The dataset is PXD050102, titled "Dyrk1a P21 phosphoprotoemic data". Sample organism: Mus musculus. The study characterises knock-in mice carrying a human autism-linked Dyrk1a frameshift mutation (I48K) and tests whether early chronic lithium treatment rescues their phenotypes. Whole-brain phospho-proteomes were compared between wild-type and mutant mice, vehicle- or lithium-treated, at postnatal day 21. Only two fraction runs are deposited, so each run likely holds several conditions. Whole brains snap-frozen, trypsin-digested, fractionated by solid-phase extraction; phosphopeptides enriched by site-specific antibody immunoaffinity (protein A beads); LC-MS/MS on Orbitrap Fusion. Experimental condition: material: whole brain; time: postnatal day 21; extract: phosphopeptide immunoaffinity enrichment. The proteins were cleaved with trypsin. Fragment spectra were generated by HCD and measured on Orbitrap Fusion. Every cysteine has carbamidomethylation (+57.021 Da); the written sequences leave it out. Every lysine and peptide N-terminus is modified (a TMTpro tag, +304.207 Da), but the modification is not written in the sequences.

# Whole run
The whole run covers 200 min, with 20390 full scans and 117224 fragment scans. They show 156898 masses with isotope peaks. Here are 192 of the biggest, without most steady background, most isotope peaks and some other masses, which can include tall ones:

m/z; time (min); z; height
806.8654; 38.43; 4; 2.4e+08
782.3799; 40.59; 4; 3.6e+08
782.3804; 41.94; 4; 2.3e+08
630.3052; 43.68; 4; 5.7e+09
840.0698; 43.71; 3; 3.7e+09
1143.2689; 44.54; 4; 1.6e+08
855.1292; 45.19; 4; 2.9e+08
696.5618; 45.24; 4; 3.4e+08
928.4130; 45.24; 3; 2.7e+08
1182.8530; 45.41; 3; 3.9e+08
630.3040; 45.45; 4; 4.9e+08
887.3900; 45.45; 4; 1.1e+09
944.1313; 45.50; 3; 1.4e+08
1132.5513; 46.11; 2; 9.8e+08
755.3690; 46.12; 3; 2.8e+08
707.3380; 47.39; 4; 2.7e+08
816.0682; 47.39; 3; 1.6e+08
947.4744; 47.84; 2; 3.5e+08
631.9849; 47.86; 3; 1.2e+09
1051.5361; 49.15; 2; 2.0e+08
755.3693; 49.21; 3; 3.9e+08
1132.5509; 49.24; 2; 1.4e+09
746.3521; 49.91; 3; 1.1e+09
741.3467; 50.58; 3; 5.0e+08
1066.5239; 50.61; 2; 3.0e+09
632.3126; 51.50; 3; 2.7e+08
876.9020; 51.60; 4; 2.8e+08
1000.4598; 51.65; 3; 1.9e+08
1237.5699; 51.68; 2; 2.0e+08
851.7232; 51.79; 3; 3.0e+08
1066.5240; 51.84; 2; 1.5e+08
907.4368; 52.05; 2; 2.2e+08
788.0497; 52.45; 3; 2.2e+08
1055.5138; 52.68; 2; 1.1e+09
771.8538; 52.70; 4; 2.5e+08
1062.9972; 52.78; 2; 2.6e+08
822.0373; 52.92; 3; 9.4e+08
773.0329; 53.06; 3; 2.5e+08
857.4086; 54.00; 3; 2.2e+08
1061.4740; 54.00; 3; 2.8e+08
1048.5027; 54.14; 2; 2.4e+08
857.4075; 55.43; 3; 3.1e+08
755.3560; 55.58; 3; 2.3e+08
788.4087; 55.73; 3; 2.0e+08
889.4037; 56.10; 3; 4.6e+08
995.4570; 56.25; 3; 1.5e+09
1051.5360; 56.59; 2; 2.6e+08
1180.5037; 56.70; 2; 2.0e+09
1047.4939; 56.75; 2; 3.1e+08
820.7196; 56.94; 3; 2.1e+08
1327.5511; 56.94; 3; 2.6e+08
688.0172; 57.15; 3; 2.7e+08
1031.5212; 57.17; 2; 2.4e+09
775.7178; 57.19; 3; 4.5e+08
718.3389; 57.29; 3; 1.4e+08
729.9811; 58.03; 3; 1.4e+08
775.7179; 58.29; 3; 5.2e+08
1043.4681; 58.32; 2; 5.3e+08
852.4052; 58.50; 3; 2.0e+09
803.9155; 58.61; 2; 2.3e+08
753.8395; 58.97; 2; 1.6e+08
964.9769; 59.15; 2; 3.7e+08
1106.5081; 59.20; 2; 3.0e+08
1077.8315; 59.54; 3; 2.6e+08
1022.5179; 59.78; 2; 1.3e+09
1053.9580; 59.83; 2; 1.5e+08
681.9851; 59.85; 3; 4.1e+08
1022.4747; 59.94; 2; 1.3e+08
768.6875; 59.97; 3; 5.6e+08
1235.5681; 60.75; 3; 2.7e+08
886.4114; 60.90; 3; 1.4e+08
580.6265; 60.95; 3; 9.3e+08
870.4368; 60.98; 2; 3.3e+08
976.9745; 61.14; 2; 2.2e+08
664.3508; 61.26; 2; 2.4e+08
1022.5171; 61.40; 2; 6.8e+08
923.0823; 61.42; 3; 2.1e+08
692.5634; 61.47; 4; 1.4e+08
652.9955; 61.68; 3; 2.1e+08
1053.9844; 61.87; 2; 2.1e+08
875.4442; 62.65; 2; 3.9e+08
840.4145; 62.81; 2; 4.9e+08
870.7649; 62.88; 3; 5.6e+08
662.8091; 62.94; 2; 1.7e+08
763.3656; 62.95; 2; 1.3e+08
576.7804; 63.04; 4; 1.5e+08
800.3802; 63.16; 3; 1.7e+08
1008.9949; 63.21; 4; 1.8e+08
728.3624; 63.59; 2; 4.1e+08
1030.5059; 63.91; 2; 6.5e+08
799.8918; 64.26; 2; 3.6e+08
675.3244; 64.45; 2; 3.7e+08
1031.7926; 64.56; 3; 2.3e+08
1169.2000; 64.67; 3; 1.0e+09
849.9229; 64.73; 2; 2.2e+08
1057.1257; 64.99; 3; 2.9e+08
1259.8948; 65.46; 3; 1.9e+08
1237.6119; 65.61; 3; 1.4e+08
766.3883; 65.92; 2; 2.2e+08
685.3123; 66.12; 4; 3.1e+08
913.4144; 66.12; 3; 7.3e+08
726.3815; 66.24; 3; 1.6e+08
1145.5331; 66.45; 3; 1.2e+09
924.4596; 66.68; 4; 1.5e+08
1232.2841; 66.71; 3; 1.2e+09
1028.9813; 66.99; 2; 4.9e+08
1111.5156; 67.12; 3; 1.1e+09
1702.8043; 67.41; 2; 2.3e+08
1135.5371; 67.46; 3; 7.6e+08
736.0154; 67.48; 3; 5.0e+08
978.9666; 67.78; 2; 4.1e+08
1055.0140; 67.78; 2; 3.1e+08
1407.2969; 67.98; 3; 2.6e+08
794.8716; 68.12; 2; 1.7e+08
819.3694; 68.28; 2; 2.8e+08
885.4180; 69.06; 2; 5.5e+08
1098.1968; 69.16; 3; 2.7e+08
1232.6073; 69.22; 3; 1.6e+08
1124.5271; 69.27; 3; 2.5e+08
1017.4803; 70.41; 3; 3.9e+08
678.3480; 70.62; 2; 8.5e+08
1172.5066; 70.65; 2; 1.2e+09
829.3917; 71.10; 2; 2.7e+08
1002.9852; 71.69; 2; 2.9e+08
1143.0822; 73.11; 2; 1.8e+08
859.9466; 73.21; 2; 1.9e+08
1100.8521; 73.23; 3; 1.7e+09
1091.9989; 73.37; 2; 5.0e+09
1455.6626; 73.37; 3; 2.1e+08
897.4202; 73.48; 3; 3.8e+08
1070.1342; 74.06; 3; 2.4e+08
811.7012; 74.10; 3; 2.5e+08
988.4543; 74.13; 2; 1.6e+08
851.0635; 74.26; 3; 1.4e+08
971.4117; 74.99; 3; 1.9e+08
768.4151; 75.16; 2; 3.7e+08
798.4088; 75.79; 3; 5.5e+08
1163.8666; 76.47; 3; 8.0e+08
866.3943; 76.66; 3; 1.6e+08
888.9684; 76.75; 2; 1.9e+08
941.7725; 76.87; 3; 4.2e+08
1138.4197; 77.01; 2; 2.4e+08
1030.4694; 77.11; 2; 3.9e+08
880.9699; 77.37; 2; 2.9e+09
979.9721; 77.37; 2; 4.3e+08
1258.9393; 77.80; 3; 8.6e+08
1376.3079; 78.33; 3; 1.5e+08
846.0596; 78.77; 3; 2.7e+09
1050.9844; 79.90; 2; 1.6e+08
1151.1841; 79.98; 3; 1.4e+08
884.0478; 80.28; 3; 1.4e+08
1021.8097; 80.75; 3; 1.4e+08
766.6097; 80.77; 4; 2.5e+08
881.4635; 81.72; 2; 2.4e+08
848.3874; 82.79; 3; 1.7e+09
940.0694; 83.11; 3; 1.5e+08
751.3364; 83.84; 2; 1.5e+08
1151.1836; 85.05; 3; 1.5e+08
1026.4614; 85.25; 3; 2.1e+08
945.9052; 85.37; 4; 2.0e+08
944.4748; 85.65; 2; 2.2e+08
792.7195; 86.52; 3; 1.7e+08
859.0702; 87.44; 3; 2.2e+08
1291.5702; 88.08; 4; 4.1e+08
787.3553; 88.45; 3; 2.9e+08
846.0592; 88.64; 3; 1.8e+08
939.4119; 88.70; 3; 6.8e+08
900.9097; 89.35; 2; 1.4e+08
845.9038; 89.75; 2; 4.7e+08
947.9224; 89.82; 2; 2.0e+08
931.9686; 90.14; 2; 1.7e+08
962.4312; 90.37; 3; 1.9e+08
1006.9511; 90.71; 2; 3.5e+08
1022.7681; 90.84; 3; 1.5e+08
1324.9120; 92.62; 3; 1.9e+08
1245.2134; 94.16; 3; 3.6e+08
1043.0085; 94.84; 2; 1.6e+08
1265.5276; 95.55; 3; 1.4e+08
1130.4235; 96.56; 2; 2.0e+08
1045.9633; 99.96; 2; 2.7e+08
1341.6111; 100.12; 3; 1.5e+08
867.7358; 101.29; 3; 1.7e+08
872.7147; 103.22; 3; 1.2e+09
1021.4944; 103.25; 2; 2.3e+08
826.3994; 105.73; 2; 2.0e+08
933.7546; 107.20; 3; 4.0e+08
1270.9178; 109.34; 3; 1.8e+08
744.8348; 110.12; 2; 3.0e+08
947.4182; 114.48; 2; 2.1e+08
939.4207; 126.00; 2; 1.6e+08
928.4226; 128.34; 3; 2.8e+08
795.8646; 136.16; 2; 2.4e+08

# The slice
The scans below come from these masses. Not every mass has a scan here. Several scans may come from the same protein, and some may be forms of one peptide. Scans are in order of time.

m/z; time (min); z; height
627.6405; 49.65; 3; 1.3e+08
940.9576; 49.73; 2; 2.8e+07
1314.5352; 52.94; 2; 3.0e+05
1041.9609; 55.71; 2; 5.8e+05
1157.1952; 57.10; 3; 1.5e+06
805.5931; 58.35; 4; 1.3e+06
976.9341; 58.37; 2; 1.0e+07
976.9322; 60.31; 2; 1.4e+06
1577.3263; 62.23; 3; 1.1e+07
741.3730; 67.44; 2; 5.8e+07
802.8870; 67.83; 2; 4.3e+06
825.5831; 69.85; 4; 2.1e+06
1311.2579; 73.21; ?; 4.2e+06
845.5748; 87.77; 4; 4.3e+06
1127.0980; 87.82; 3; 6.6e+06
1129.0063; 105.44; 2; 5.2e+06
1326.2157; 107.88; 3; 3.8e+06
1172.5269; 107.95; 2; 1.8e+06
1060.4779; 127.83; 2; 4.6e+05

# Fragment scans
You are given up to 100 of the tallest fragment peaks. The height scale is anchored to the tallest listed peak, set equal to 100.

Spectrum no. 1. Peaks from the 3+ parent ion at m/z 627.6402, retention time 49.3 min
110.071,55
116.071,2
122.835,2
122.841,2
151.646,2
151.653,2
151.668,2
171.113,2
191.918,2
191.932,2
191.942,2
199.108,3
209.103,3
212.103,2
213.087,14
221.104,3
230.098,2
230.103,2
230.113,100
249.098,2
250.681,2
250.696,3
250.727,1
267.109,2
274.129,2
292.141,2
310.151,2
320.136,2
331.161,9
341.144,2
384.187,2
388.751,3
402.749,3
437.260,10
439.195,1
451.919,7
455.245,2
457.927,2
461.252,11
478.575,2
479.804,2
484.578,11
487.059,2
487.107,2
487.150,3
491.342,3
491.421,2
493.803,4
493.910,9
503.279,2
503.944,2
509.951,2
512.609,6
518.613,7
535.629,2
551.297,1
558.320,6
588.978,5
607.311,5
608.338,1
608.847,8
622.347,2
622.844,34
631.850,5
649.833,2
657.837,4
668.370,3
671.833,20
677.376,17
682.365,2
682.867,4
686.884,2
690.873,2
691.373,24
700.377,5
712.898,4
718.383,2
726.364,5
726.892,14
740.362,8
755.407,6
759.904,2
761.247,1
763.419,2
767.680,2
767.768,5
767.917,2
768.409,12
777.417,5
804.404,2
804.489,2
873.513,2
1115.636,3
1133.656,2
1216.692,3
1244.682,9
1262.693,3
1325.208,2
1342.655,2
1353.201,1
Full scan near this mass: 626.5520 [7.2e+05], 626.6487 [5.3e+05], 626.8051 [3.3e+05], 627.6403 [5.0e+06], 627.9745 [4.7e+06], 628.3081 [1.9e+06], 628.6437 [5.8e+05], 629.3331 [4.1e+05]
Annotated peaks: y2 +PN 230.11; y3 +T 331.16; b4 804.49; b4^2+ 402.75; b7^2+ +S[+79.9663]IE 607.31; b8 +E 1342.66; b8^2+ 671.83; b9^2+ +H 740.36; y2-H2O 212.10; y2-NH3 213.09; y4-H2O 384.19; b5-H3PO4 873.51; b5-H3PO4^2+ 437.26; b6-H3PO4^2+ 493.80; b7-H3PO4 1115.64; b7-H3PO4^2+ 558.32; b8-H3PO4 1244.68; b8-H3PO4^2+ 622.84; b9-H3PO4^2+ 691.37; b10-H3PO4^2+ 726.89; b11-H3PO4^2+ 777.42; internal-TP-CO 171.11; internal-TP 199.11; internal-HA 209.10; internal-EH-H2O 249.10; internal-EH 267.11; internal-HAT-H2O 292.14; internal-HAT 310.15; internal-EHAT 439.20; Imm-H 110.07
Proposed sequence: LRTES[+79.9663]IEEHATPN
Est. probability: 50%
Lower-ranked matches: none found
Source protein: DmX-like protein 2 (Dmxl2, Q8BPN8), if the peptide is right

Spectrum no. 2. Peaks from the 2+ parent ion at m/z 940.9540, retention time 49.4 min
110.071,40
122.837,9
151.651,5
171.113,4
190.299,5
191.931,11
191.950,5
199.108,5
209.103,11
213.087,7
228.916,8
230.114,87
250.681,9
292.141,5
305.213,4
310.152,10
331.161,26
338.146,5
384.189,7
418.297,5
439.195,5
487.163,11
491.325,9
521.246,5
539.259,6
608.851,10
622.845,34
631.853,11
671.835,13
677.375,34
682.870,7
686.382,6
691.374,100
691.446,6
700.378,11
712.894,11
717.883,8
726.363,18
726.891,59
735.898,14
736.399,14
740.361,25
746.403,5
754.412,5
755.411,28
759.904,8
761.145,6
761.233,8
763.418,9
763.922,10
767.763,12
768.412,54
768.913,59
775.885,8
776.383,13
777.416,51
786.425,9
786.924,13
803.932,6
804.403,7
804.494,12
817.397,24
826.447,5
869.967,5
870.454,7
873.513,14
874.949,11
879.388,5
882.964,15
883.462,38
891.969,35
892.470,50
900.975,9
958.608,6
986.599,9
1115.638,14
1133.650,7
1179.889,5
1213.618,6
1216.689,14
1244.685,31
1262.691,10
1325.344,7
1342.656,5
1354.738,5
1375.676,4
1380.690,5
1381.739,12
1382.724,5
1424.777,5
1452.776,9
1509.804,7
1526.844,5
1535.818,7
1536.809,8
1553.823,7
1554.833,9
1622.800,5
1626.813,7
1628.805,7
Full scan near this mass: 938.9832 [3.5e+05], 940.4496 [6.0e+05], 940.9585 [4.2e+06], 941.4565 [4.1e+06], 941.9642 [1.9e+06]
Annotated peaks: y2 +PN 230.11; y3 +T 331.16; y5 +HA 539.26; b1 +L 418.30; b4 +RTE 804.49; b7 +S[+79.9663]IE 1213.62; b8 +E 1342.66; b8^2+ 671.84; b9^2+ +H 740.36; b10^2+ +A 775.89; y2-NH3 213.09; y4-H2O 384.19; y5-H2O 521.25; b5-H3PO4 873.51; b6-H3PO4 986.60; b7-H3PO4 1115.64; b8-H3PO4 1244.69; b8-H3PO4^2+ 622.85; b9-H3PO4 1381.74; b9-H3PO4^2+ 691.37; b10-H3PO4 1452.78; b10-H3PO4^2+ 726.89; b11-H3PO4 1553.82; b11-H3PO4^2+ 777.42; b11-H2O^2+ 817.40; prec-H3PO4^2+ 891.97; internal-TP-CO 171.11; internal-TP 199.11; internal-HA 209.10; internal-HAT-H2O 292.14; internal-HAT 310.15; internal-EHA 338.15; internal-EHAT 439.20; Imm-H 110.07; tag ion 305.21; b10^2+ isotope 776.38; prec-H3PO4^2+ isotope 892.47; b11-H3PO4 isotope 1554.83
Proposed sequence: LRTES[+79.9663]IEEHATPN
Est. probability: 90%
Lower-ranked matches: LRT[+79.9663]ESIEEHATPN, 10%
Too few site-determining ions to place the modification firmly.
Source protein: DmX-like protein 2 (Dmxl2, Q8BPN8)

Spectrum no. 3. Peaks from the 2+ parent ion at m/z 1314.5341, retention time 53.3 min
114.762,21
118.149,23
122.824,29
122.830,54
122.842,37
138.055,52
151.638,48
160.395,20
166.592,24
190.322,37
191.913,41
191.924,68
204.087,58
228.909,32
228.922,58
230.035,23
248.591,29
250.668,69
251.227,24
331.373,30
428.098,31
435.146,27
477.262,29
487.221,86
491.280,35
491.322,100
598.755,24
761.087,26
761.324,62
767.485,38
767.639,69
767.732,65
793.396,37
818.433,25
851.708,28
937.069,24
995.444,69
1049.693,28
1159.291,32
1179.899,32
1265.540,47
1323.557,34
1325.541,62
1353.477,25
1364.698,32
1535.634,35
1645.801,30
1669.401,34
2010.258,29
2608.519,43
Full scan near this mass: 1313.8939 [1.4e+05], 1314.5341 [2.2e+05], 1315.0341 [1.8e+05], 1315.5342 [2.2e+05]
Annotated peaks: y7 793.40; b7 995.44; y13-H3PO4 1323.56; b13-NH3 1535.63
Proposed sequence: ACSAGEDPNGSDSS[+79.9663]DSAFQNAR selected as M+1
Est. probability: 50%
Lower-ranked matches: none found
Source protein: Prickle-like protein 2 (Prickle2, Q80Y24), if the peptide is right

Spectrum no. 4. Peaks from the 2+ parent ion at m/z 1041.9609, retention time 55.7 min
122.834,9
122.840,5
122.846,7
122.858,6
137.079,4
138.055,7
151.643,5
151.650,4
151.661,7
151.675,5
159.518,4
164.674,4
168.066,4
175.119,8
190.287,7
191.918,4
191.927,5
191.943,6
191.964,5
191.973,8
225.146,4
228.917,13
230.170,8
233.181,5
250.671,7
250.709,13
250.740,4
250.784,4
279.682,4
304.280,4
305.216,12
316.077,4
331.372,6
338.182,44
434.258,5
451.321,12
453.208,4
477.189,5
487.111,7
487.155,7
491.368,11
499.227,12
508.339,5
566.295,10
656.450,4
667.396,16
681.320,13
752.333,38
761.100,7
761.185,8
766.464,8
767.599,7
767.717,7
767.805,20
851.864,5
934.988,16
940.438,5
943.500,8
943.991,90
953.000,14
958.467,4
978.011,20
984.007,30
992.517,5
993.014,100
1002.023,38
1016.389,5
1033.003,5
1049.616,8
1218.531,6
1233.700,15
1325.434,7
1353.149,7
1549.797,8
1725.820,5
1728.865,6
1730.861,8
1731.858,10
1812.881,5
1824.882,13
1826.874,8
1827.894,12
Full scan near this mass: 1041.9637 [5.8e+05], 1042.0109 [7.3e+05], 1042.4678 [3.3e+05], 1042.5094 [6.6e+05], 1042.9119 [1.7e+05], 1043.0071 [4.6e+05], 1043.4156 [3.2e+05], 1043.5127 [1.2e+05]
Annotated peaks: y1 +R 175.12; y2 +Y 338.18; y3 +D 453.21; y4 +I 566.30; y5 +D 681.32; b1 +E 434.26; tag ion 305.22
Proposed sequence: ES[+79.9663]KSS[+79.9663]DDIDYR
Est. probability: 30%
Lower-ranked matches: ES[+79.9663]KS[+79.9663]SDDIDYR, 25%; ESKS[+79.9663]S[+79.9663]DDIDYR, 10%
Too few site-determining ions to place the modification firmly.
Source protein: DmX-like protein 2 (Dmxl2, Q8BPN8), if the peptide is right

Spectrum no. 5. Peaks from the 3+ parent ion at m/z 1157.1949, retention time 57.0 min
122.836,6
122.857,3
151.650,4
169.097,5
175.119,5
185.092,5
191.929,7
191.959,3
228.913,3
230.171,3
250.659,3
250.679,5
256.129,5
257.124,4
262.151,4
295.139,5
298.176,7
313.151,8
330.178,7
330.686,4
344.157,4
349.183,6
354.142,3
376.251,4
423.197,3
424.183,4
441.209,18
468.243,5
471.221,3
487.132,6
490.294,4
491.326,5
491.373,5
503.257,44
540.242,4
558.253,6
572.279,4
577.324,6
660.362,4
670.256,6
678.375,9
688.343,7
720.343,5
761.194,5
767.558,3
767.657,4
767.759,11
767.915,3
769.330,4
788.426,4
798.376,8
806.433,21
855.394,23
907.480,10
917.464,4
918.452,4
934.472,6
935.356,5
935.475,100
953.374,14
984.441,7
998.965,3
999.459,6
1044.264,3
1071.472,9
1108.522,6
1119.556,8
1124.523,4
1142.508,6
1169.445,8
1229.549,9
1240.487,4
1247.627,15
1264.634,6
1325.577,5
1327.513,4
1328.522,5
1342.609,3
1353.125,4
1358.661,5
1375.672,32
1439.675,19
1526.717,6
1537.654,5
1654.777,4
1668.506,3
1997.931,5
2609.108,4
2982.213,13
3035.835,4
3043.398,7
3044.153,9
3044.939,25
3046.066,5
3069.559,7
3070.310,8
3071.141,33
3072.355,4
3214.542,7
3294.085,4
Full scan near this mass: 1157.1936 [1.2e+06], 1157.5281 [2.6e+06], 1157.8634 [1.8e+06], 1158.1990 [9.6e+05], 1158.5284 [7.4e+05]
Annotated peaks: y1 +R 175.12; y2 +S 262.15; y3 +S 349.18; y5 +PG 503.26; y6 +S[+79.9663] 670.26; y9 +GPE 953.37; y11 +SE 1169.45; y12 +A 1240.49; y13 +S 1327.51; y15 +PL 1537.65; y15^2+ 769.33; b1 +A 376.25; b2 +N 490.29; b3 +S 577.32; b4 +T 678.38; b5 +Q 806.43; b6 +E 935.48; b8 +PS 1119.56; b9 +Q 1247.63; b10 +Q 1375.67; y6-H3PO4 572.28; y8-H3PO4 798.38; y9-H3PO4 855.39; y9-H2O 935.36; y10-H3PO4 984.44; y11-H3PO4 1071.47; y12-H3PO4 1142.51; y13-H3PO4 1229.55; y15-H3PO4 1439.68; y15-H3PO4^2+ 720.34; y18-H3PO4 1654.78; y22-H3PO4^2+ 998.97; b4-H2O 660.36; b5-H2O 788.43; b6-H2O 917.46; b6-NH3 918.45; b10-NH3 1358.66; a6 907.48; internal-PA 169.10; internal-PS 185.09; internal-PAS 256.13; internal-QQ 257.12; internal-PSQ-H2O 295.14; internal-SPL 298.18; internal-PSQ 313.15; internal-SQQ 344.16; internal-PSQQ 441.21; internal-PASSGA 471.22; y22-H3PO4^2+ isotope 999.46; y13 isotope 1328.52
Proposed sequence: ANSTQEPSQQPASSGASPLSASEGPES[+79.9663]PGSSR
Est. probability: 99%
Lower-ranked matches: none found
Source protein: PDZ and LIM domain protein 5 (Pdlim5, Q8CI51)

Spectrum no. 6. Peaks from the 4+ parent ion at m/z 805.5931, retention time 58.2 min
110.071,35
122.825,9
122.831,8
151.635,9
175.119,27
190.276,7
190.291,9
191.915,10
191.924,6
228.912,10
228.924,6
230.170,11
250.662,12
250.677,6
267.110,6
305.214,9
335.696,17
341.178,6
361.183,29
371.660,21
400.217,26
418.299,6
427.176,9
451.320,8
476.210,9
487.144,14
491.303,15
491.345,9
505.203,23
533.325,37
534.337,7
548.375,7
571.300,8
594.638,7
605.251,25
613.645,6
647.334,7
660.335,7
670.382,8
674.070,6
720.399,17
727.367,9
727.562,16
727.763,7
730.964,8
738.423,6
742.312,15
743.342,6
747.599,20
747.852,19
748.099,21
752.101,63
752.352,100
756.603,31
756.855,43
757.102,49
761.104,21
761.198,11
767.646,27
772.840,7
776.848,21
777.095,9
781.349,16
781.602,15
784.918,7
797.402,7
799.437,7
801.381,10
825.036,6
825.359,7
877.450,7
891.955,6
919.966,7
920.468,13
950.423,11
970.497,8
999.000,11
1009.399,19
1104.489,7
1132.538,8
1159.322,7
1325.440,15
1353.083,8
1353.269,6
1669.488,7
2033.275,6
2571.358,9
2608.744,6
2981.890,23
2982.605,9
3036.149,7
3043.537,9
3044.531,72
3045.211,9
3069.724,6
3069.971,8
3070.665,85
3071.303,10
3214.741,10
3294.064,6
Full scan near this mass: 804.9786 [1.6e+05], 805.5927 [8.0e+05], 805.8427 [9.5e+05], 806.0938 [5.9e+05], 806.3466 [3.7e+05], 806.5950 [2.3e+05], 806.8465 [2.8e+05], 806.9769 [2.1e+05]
Annotated peaks: y1 +R 175.12; y3 +GE 361.18; y4 +D 476.21; y5 +E 605.25; y6 +H 742.31; y6^2+ 371.66; b1 +L 418.30; b2 +D 533.33; b3 +H 670.38; b3^2+ 335.70; b4^2+ +E 400.22; b24 3045.21; y7-H2O^2+ 427.18; b14-H3PO4^2+ 919.97; b16-H3PO4^2+ 999.00; Imm-H 110.07; tag ion 305.21; b14-H3PO4^2+ isotope 920.47
Proposed sequence: LDHELS[+79.9663]LDRESEAGTGSS[+79.9663]EHEDGER
Est. probability: 25%
Lower-ranked matches: LDHELSLDRES[+79.9663]EAGTGSS[+79.9663]EHEDGER, 25%; LDHELS[+79.9663]LDRESEAGTGS[+79.9663]SEHEDGER, 20%; LDHELSLDRES[+79.9663]EAGTGS[+79.9663]SEHEDGER, 20%
Too few site-determining ions to place the modification firmly.
Source protein: DmX-like protein 2 (Dmxl2, Q8BPN8)

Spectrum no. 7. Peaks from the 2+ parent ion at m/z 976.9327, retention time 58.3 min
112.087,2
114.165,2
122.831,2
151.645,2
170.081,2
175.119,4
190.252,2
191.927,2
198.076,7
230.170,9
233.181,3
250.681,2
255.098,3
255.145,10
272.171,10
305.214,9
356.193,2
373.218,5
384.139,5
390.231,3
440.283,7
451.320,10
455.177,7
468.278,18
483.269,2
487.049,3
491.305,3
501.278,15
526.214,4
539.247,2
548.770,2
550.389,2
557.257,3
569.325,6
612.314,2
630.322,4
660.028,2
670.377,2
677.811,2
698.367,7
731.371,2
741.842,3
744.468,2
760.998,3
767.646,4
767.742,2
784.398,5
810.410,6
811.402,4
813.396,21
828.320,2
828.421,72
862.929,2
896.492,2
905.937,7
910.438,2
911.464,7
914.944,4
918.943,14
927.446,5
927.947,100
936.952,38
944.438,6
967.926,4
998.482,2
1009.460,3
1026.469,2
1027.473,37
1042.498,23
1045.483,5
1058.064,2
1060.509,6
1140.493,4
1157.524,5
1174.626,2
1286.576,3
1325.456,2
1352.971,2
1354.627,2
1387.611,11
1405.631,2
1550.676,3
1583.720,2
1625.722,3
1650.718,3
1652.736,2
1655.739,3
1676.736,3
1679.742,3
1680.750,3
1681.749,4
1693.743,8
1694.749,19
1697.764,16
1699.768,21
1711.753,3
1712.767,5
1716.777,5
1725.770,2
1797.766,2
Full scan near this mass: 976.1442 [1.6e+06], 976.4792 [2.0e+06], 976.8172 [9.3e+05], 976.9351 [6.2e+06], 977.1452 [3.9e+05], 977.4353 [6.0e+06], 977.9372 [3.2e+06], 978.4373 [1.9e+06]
Annotated peaks: y1 +R 175.12; y2 +P 272.17; y3 +T 373.22; y4 +Q 501.28; y5 +E 630.32; y6 +T 731.37; y7 +P 828.42; b1 +Y 468.28; b2 +T 569.33; b3 +E 698.37; b4 +D 813.40; b5 +M 944.44; y2-NH3 255.15; y3-NH3 356.19; y4-H2O 483.27; y5-H2O 612.31; y7-H2O 810.41; y7-NH3 811.40; y8-H3PO4 911.46; y9-H3PO4 1042.50; y10-H3PO4 1157.52; y11-H3PO4 1286.58; y12-H3PO4 1387.61; b6-H3PO4 1027.47; b9-H3PO4 1354.63; b11-H3PO4 1583.72; a1 440.28; a3 670.38; prec-H3PO4^2+ 927.95; prec-H2O^2+ 967.93; internal-PTEQT 557.26; Imm-R-NH3 112.09; tag ion 305.21
Proposed sequence: YTEDMT[+79.9663]PTEQTPR
Est. probability: 99%
Lower-ranked matches: none found
Source protein: Prickle-like protein 2 (Prickle2, Q80Y24)

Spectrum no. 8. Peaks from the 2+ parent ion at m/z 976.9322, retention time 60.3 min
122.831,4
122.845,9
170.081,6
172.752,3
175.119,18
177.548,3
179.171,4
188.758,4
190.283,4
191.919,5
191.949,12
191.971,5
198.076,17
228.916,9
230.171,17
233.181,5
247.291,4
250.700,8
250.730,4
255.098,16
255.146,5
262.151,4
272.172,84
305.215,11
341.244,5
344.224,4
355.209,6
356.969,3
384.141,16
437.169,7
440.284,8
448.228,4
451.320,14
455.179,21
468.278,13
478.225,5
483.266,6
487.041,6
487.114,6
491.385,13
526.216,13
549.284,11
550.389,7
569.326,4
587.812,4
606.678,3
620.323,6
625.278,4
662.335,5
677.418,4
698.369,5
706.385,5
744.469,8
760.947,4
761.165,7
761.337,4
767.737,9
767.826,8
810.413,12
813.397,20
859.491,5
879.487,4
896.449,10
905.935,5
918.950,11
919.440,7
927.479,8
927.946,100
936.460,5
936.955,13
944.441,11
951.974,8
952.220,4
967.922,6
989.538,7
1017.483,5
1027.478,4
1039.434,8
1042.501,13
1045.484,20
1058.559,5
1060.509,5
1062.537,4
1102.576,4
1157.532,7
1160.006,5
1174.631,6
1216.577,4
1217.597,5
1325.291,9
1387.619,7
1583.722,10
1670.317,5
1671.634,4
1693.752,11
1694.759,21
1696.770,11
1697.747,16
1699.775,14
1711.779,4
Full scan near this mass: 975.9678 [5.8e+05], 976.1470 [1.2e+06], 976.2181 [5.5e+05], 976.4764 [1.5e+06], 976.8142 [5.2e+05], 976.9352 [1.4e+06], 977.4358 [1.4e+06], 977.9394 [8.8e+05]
Same precursor as scan 7, but 2 min later. A modification may sit on another residue here, which would move the fragments between the two sites. Recurring here: that scan's b1, b2, b3, b4, b5, y1 and y2.
Annotated peaks: y1 +R 175.12; y2 +P 272.17; b1 +Y 468.28; b2 +T 569.33; b3 +E 698.37; b4 +D 813.40; b5 +M 944.44; b6 +T 1045.48; y2-NH3 255.15; y3-H3PO4 355.21; y4-H3PO4 483.27; y7-H3PO4 810.41; y9-H3PO4 1042.50; y10-H3PO4 1157.53; y12-H3PO4 1387.62; b6-H2O 1027.48; b11-H3PO4 1583.72; a1 440.28; a6 1017.48; prec-H3PO4^2+ 927.95; prec-H2O^2+ 967.92; tag ion 305.22
Proposed sequence: YTEDMTPTEQT[+79.9663]PR
Est. probability: 99%
Lower-ranked matches: none found
Source protein: Prickle-like protein 2 (Prickle2, Q80Y24)

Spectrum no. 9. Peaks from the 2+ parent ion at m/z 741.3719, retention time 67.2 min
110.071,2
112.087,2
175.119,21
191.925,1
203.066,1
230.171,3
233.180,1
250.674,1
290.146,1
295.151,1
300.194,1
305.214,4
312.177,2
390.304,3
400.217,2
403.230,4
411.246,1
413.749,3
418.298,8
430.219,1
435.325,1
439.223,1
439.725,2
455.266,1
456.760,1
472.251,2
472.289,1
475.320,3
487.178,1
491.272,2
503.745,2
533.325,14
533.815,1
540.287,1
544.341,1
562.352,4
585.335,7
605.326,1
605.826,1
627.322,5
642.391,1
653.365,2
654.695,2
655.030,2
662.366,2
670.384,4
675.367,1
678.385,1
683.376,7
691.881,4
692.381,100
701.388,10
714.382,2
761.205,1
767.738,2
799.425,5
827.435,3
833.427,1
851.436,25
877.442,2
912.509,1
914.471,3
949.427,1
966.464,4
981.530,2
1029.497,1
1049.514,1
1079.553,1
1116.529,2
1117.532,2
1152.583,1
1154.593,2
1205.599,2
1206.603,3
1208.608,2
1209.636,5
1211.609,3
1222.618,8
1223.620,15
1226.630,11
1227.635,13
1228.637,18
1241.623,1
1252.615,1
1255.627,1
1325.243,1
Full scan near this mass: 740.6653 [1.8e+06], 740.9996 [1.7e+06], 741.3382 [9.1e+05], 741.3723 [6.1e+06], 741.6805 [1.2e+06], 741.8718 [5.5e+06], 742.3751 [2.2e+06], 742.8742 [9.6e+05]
Annotated peaks: y1 +R 175.12; y2 +D 290.15; y3 +L 403.23; b1 +L 418.30; b2 +D 533.33; b3 +H 670.38; b4 +E 799.43; b4^2+ 400.22; b5 +L 912.51; b5^2+ 456.76; y4-H3PO4 472.25; y5-H3PO4 585.34; y6-H3PO4 714.38; y7-H3PO4 851.44; y8-H3PO4 966.46; b6-H3PO4 981.53; b6-H3PO4^2+ 491.27; b8-H3PO4 1209.64; b8-H3PO4^2+ 605.33; a1 390.30; a3 642.39; prec-H3PO4^2+ 692.38; Imm-H 110.07; Imm-R-NH3 112.09; tag ion 305.21; b8-H3PO4^2+ isotope 605.83
Proposed sequence: LDHELS[+79.9663]LDR
Est. probability: 99%
Lower-ranked matches: none found
Source protein: DmX-like protein 2 (Dmxl2, Q8BPN8)

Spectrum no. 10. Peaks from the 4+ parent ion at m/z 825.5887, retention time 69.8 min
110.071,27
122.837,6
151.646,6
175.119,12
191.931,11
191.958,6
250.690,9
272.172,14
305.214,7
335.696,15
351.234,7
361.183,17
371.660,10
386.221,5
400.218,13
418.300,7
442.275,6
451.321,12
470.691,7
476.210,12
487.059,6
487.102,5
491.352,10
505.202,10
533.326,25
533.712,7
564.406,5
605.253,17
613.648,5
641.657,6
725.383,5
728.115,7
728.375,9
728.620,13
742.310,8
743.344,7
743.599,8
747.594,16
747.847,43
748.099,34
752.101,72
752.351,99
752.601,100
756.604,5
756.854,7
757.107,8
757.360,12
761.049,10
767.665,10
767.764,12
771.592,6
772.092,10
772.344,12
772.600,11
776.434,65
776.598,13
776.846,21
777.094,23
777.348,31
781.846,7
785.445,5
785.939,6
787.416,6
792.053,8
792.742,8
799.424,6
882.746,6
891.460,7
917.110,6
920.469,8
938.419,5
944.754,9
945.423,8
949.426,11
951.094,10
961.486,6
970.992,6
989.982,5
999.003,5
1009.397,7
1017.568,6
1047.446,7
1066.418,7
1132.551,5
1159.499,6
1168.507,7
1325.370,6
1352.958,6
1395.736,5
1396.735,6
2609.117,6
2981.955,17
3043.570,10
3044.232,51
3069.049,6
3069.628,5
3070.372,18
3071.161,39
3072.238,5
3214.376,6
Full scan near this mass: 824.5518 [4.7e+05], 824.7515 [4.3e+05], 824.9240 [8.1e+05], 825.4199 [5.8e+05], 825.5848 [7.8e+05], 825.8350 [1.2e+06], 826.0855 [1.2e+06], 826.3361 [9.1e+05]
Annotated peaks: y1 +R 175.12; y3 +GE 361.18; y4 +D 476.21; y5 +E 605.25; y6 +H 742.31; y6^2+ 371.66; b1 +L 418.30; b2 +D 533.33; b3^2+ +H 335.70; b4 +E 799.42; b4^2+ 400.22; y8-H3PO4^2+ 470.69; b13-H3PO4^2+ 891.46; b16-H3PO4^2+ 999.00; Imm-H 110.07; tag ion 305.21
Proposed sequence: LDHELS[+79.9663]LDRESEAGTGS[+79.9663]S[+79.9663]EHEDGER
Est. probability: 40%
Lower-ranked matches: LDHELSLDRES[+79.9663]EAGTGS[+79.9663]S[+79.9663]EHEDGER, 40%
Too few site-determining ions to place the modification firmly.
Source protein: DmX-like protein 2 (Dmxl2, Q8BPN8), if the peptide is right

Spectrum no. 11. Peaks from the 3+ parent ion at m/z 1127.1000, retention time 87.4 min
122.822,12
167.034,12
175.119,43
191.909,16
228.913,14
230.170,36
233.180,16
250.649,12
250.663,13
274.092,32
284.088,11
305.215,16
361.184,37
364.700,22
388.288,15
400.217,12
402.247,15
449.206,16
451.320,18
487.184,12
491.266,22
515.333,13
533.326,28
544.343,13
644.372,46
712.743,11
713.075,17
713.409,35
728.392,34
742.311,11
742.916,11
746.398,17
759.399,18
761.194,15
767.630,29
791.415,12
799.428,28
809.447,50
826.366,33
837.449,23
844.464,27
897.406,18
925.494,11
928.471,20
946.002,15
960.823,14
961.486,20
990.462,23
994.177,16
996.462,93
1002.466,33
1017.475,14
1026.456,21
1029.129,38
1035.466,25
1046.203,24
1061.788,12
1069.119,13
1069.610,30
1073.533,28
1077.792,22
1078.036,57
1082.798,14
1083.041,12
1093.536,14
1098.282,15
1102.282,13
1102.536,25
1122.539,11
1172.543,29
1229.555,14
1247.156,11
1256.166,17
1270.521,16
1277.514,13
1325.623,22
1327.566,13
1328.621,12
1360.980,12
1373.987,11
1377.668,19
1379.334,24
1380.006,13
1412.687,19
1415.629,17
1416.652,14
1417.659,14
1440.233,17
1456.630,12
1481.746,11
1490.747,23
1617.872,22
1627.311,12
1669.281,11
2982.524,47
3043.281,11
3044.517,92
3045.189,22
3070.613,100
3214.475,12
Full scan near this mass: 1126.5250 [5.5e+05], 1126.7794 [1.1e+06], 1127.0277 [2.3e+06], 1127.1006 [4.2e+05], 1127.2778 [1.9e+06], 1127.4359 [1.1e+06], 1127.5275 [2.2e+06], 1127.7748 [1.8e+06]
Against scan 9, this peptide measures about 1897.55 Da heavier. The peaks in common include scan 9's b2, b4, b4^2+ and y1.
Annotated peaks: y1 +R 175.12; y3 +GE 361.18; y6 +HED 742.31; b2 +LD 533.33; b4 +HE 799.43; b4^2+ 400.22; b6-H3PO4^2+ 491.27; b11-H3PO4^2+ 791.42; tag ion 305.22
Proposed sequence: LDHELS[+79.9663]LDRESEAGT[+79.9663]GS[+79.9663]S[+79.9663]EHEDGER
Est. probability: 60%
Lower-ranked matches: LDHELSLDRES[+79.9663]EAGT[+79.9663]GS[+79.9663]S[+79.9663]EHEDGER, 10%
Too few site-determining ions to place the modification firmly.
Source protein: DmX-like protein 2 (Dmxl2, Q8BPN8), if the peptide is right

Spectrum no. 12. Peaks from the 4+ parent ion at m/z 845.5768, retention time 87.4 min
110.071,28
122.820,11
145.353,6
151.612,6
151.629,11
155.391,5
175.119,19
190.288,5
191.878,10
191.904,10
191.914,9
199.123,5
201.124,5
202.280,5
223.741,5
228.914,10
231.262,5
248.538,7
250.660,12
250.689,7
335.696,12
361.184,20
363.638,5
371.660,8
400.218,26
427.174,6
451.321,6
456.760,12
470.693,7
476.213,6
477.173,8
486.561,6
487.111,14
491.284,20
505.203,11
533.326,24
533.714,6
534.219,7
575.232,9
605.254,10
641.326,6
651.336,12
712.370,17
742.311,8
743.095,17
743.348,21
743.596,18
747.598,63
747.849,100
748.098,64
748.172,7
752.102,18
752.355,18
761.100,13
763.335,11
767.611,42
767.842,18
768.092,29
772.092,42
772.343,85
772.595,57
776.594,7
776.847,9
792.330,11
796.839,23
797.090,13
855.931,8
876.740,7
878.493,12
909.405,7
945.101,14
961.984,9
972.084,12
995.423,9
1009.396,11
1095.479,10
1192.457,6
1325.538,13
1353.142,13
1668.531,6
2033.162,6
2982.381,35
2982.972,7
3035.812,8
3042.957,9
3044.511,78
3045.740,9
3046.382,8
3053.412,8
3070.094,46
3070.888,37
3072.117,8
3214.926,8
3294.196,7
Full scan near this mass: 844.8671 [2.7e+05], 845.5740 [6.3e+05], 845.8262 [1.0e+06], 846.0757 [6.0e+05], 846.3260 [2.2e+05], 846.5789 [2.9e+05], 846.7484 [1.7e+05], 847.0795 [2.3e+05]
Relative to scan 9, this peptide measures about 1897.55 Da heavier. The peaks in common include that scan's b2, b4^2+, b5^2+ and y1.
Annotated peaks: y1 +R 175.12; y3 +GE 361.18; y4 +D 476.21; y5 +E 605.25; y6 +H 742.31; y6^2+ 371.66; b2 +LD 533.33; b3^2+ +H 335.70; b4^2+ +E 400.22; b5^2+ +L 456.76; y7-H2O^2+ 427.17; y8-H3PO4^2+ 470.69; b12-H3PO4^2+ 855.93; Imm-H 110.07
Proposed sequence: LDHELS[+79.9663]LDRESEAGT[+79.9663]GS[+79.9663]S[+79.9663]EHEDGER
Est. probability: 50%
Lower-ranked matches: LDHELSLDRES[+79.9663]EAGT[+79.9663]GS[+79.9663]S[+79.9663]EHEDGER, 25%; LDHELS[+79.9663]LDRES[+79.9663]EAGTGS[+79.9663]S[+79.9663]EHEDGER, 10%
Too few site-determining ions to place the modification firmly.
Source protein: DmX-like protein 2 (Dmxl2, Q8BPN8)

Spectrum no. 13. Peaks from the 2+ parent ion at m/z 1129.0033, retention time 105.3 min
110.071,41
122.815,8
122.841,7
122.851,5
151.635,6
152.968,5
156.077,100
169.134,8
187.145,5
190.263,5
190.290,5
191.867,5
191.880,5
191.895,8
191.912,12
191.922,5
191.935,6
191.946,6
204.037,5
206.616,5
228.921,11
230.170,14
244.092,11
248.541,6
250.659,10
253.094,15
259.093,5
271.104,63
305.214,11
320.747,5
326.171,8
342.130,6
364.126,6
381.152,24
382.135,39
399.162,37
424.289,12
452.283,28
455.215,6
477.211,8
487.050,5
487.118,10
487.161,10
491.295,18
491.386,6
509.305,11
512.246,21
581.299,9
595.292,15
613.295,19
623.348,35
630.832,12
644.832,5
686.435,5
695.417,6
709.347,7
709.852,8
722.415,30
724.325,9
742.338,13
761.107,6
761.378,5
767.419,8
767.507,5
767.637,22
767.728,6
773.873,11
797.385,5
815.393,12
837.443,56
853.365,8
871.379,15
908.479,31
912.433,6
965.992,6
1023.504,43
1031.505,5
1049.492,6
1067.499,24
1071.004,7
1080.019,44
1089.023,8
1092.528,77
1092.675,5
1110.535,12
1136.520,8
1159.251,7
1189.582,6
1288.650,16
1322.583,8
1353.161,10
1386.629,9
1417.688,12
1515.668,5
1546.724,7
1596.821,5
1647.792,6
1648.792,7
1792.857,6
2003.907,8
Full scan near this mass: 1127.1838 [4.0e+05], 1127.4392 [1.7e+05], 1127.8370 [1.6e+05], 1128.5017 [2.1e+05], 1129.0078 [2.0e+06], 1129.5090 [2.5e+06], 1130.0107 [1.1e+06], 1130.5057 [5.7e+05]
Annotated peaks: y1 +H 156.08; y2 +D 271.10; y3 +Q 399.16; y4 +I 512.25; y5 +T 613.30; y6 +E 742.34; y7 +E 871.38; y9 +PV 1067.50; b1 +F 452.28; b2 +G 509.31; b3 +N 623.35; b4 +V 722.42; b5 +D 837.44; b6 +A 908.48; b7 +D 1023.50; b10 +S[+79.9663]PV 1386.63; b11 +E 1515.67; y2-H2O 253.09; y3-H2O 381.15; y3-NH3 382.14; y6-H2O 724.33; y7-H2O 853.37; y8-NH3^2+ 477.21; y9-H2O 1049.49; y10-H3PO4 1136.52; y12-H3PO4 1322.58; b2-H2O 491.30; b8-H3PO4 1092.53; b9-H3PO4 1189.58; b10-H3PO4 1288.65; b11-H3PO4 1417.69; b12-H3PO4 1546.72; b13-H3PO4 1647.79; a1 424.29; prec-H3PO4^2+ 1080.02; internal-QD 244.09; internal-EE 259.09; internal-PVE 326.17; internal-S[+79.9663]PV 364.13; internal-PVEE 455.22; Imm-H 110.07; tag ion 305.21; b13-H3PO4 isotope 1648.79
Proposed sequence: FGNVDADS[+79.9663]PVEETIQDH
Est. probability: 99%
Lower-ranked matches: none found
Source protein: DmX-like protein 2 (Dmxl2, Q8BPN8)

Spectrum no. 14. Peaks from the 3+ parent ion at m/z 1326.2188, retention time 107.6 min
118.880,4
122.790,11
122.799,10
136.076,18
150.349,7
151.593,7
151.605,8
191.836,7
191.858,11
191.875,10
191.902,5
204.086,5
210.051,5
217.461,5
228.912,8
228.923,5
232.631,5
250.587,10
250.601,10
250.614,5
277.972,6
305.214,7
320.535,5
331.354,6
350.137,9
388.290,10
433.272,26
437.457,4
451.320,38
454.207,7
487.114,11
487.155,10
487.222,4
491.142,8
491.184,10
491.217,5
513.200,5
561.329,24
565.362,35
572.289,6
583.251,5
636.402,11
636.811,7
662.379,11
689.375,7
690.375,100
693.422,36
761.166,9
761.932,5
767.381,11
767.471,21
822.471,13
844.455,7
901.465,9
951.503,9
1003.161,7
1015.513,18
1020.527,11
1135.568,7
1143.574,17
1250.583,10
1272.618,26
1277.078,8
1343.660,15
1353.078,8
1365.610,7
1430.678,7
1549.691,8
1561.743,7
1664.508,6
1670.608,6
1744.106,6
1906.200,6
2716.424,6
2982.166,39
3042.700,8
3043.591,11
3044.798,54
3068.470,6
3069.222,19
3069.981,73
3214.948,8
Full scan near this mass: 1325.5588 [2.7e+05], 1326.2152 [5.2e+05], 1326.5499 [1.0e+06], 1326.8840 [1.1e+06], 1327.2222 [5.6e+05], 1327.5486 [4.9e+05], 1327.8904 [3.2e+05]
Annotated peaks: y1 +K 451.32; y2 +N 565.36; y3 +A 636.40; y4 +G 693.42; y5 +E 822.47; y6 +E 951.50; b1 +Q 433.27; b2 +Q 561.33; b3 +E 690.38; b5 +PG 844.46; b6 +G 901.47; b7 +N 1015.51; b8 +Q 1143.57; b9 +E 1272.62; b10 +A 1343.66; b11 +S 1430.68; y7-H3PO4 1020.53; y8-H3PO4 1135.57; y9-H3PO4 1250.58; y10-H3PO4 1365.61; a3 662.38; internal-SFD 350.14; internal-PGGNQ 454.21; internal-SFDY 513.20; internal-PGGNQE 583.25; Imm-Y 136.08; tag ion 305.21
Proposed sequence: QQEPGGNQEASFDYYNVS[+79.9663]DDDDS[+79.9663]EEGANK
Est. probability: 55%
Lower-ranked matches: QQEPGGNQEASFDY[+79.9663]YNVSDDDDS[+79.9663]EEGANK, 25%; QQEPGGNQEASFDYY[+79.9663]NVSDDDDS[+79.9663]EEGANK, 15%
Too few site-determining ions to place the modification firmly.
Source protein: Storkhead-box protein 2 (Stox2, Q499E5)

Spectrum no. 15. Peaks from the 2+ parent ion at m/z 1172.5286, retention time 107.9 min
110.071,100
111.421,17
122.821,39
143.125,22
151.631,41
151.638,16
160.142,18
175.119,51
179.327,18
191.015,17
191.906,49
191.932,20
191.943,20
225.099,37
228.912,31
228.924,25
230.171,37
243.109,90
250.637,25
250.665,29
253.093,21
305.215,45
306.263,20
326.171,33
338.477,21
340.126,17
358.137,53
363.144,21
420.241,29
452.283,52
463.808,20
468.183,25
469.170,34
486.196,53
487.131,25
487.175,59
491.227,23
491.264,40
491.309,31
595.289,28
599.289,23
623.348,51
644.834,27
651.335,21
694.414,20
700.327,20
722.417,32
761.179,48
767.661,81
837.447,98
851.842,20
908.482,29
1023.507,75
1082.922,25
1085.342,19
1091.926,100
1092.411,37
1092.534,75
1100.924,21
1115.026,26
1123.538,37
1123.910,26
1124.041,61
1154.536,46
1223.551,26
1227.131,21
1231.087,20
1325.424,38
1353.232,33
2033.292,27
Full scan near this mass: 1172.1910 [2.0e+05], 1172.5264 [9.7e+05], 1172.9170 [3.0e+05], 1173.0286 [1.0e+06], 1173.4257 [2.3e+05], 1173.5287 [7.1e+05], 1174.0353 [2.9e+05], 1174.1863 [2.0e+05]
Against scan 13, this peptide measures about 87.05 Da heavier. Shared peaks include that scan's b1, b3, b4, b5, b6 and b7. Moved by the same mass: scan 13's y9 to 1154.54 (y10 here).
Annotated peaks: y2 +HS 243.11; y3 +D 358.14; y4 +Q 486.20; y6 +TI 700.33; y10 1154.54; b1 +F 452.28; b3 +GN 623.35; b4 +V 722.42; b5 +D 837.45; b6 +A 908.48; b7 +D 1023.51; y2-H2O 225.10; y3-H2O 340.13; y4-H2O 468.18; y4-NH3 469.17; y11-H3PO4 1223.55; b8-H3PO4 1092.53; prec-H3PO4^2+ 1123.54; internal-PVE 326.17; Imm-H 110.07; tag ion 305.22; prec-H3PO4^2+ isotope 1124.04
Proposed sequence: FGNVDADS[+79.9663]PVEETIQDHS
Est. probability: 99%
Lower-ranked matches: none found
Source protein: DmX-like protein 2 (Dmxl2, Q8BPN8)

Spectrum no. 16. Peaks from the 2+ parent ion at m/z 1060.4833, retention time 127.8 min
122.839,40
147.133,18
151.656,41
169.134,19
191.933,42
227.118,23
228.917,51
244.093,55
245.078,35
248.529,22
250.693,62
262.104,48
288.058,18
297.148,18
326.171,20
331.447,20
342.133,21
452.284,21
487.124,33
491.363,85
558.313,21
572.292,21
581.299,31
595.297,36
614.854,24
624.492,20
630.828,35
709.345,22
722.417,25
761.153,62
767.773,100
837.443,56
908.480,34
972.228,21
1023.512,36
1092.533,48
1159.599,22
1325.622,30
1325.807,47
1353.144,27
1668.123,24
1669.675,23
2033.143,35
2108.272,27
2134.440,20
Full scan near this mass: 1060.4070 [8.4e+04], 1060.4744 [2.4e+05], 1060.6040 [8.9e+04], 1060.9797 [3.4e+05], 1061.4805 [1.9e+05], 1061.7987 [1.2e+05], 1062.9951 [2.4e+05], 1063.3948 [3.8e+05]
Compared with scan 13, this peptide measures about 137.04 Da lighter. The peaks in common include scan 13's b1, b4, b5, b6 and b7.
Annotated peaks: y2 +QD 262.10; b1 +F 452.28; b4 +GNV 722.42; b5 +D 837.44; b6 +A 908.48; b7 +D 1023.51; y2-H2O 244.09; y2-NH3 245.08; b8-H3PO4 1092.53; internal-PVE 326.17
Proposed sequence: FGNVDADS[+79.9663]PVEETIQD
Est. probability: 90%
Lower-ranked matches: none found
Source protein: DmX-like protein 2 (Dmxl2, Q8BPN8)

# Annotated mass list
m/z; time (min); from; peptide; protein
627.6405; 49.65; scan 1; LRTES[+79.9663]IEEHATPN (uncertain); Dmxl2, if the peptide is right
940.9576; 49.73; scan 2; LRTES[+79.9663]IEEHATPN (site uncertain); Dmxl2
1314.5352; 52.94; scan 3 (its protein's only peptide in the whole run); ACSAGEDPNGSDSS[+79.9663]DSAFQNAR selected as M+1 (uncertain); Prickle2, if the peptide is right (rests on one peptide)
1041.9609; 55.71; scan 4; ES[+79.9663]KSS[+79.9663]DDIDYR (only a guess); Dmxl2, if the peptide is right
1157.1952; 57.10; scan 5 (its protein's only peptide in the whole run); ANSTQEPSQQPASSGASPLSASEGPES[+79.9663]PGSSR; Pdlim5 (rests on one peptide)
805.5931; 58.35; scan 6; LDHELS[+79.9663]LDRESEAGTGSS[+79.9663]EHEDGER (site uncertain); Dmxl2
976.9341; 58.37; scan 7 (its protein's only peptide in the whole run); YTEDMT[+79.9663]PTEQTPR; Prickle2 (rests on one peptide)
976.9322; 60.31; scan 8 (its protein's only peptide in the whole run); YTEDMTPTEQT[+79.9663]PR; Prickle2 (rests on one peptide)
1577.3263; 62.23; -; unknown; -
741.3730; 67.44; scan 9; LDHELS[+79.9663]LDR; Dmxl2
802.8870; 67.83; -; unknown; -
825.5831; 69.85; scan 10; LDHELS[+79.9663]LDRESEAGTGS[+79.9663]S[+79.9663]EHEDGER (only a guess); Dmxl2, if the peptide is right
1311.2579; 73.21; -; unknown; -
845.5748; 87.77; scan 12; LDHELS[+79.9663]LDRESEAGT[+79.9663]GS[+79.9663]S[+79.9663]EHEDGER (site uncertain); Dmxl2
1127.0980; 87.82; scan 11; LDHELS[+79.9663]LDRESEAGT[+79.9663]GS[+79.9663]S[+79.9663]EHEDGER (uncertain); Dmxl2, if the peptide is right
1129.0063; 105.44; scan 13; FGNVDADS[+79.9663]PVEETIQDH; Dmxl2
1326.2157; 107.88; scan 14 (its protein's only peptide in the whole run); QQEPGGNQEASFDYYNVS[+79.9663]DDDDS[+79.9663]EEGANK (site uncertain); Stox2 (rests on one peptide)
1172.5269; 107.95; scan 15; FGNVDADS[+79.9663]PVEETIQDHS; Dmxl2
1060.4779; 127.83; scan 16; FGNVDADS[+79.9663]PVEETIQD; Dmxl2

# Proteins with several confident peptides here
- Scans 2, 6, 9, 12, 13, 15 and 16: 6 peptides of DmX-like protein 2 (Dmxl2, Q8BPN8). These scans cover residues 446-470, 1281-1298 and 2296-2308 of its 3032 residues. Scans 1, 4, 10 and 11 may belong here too.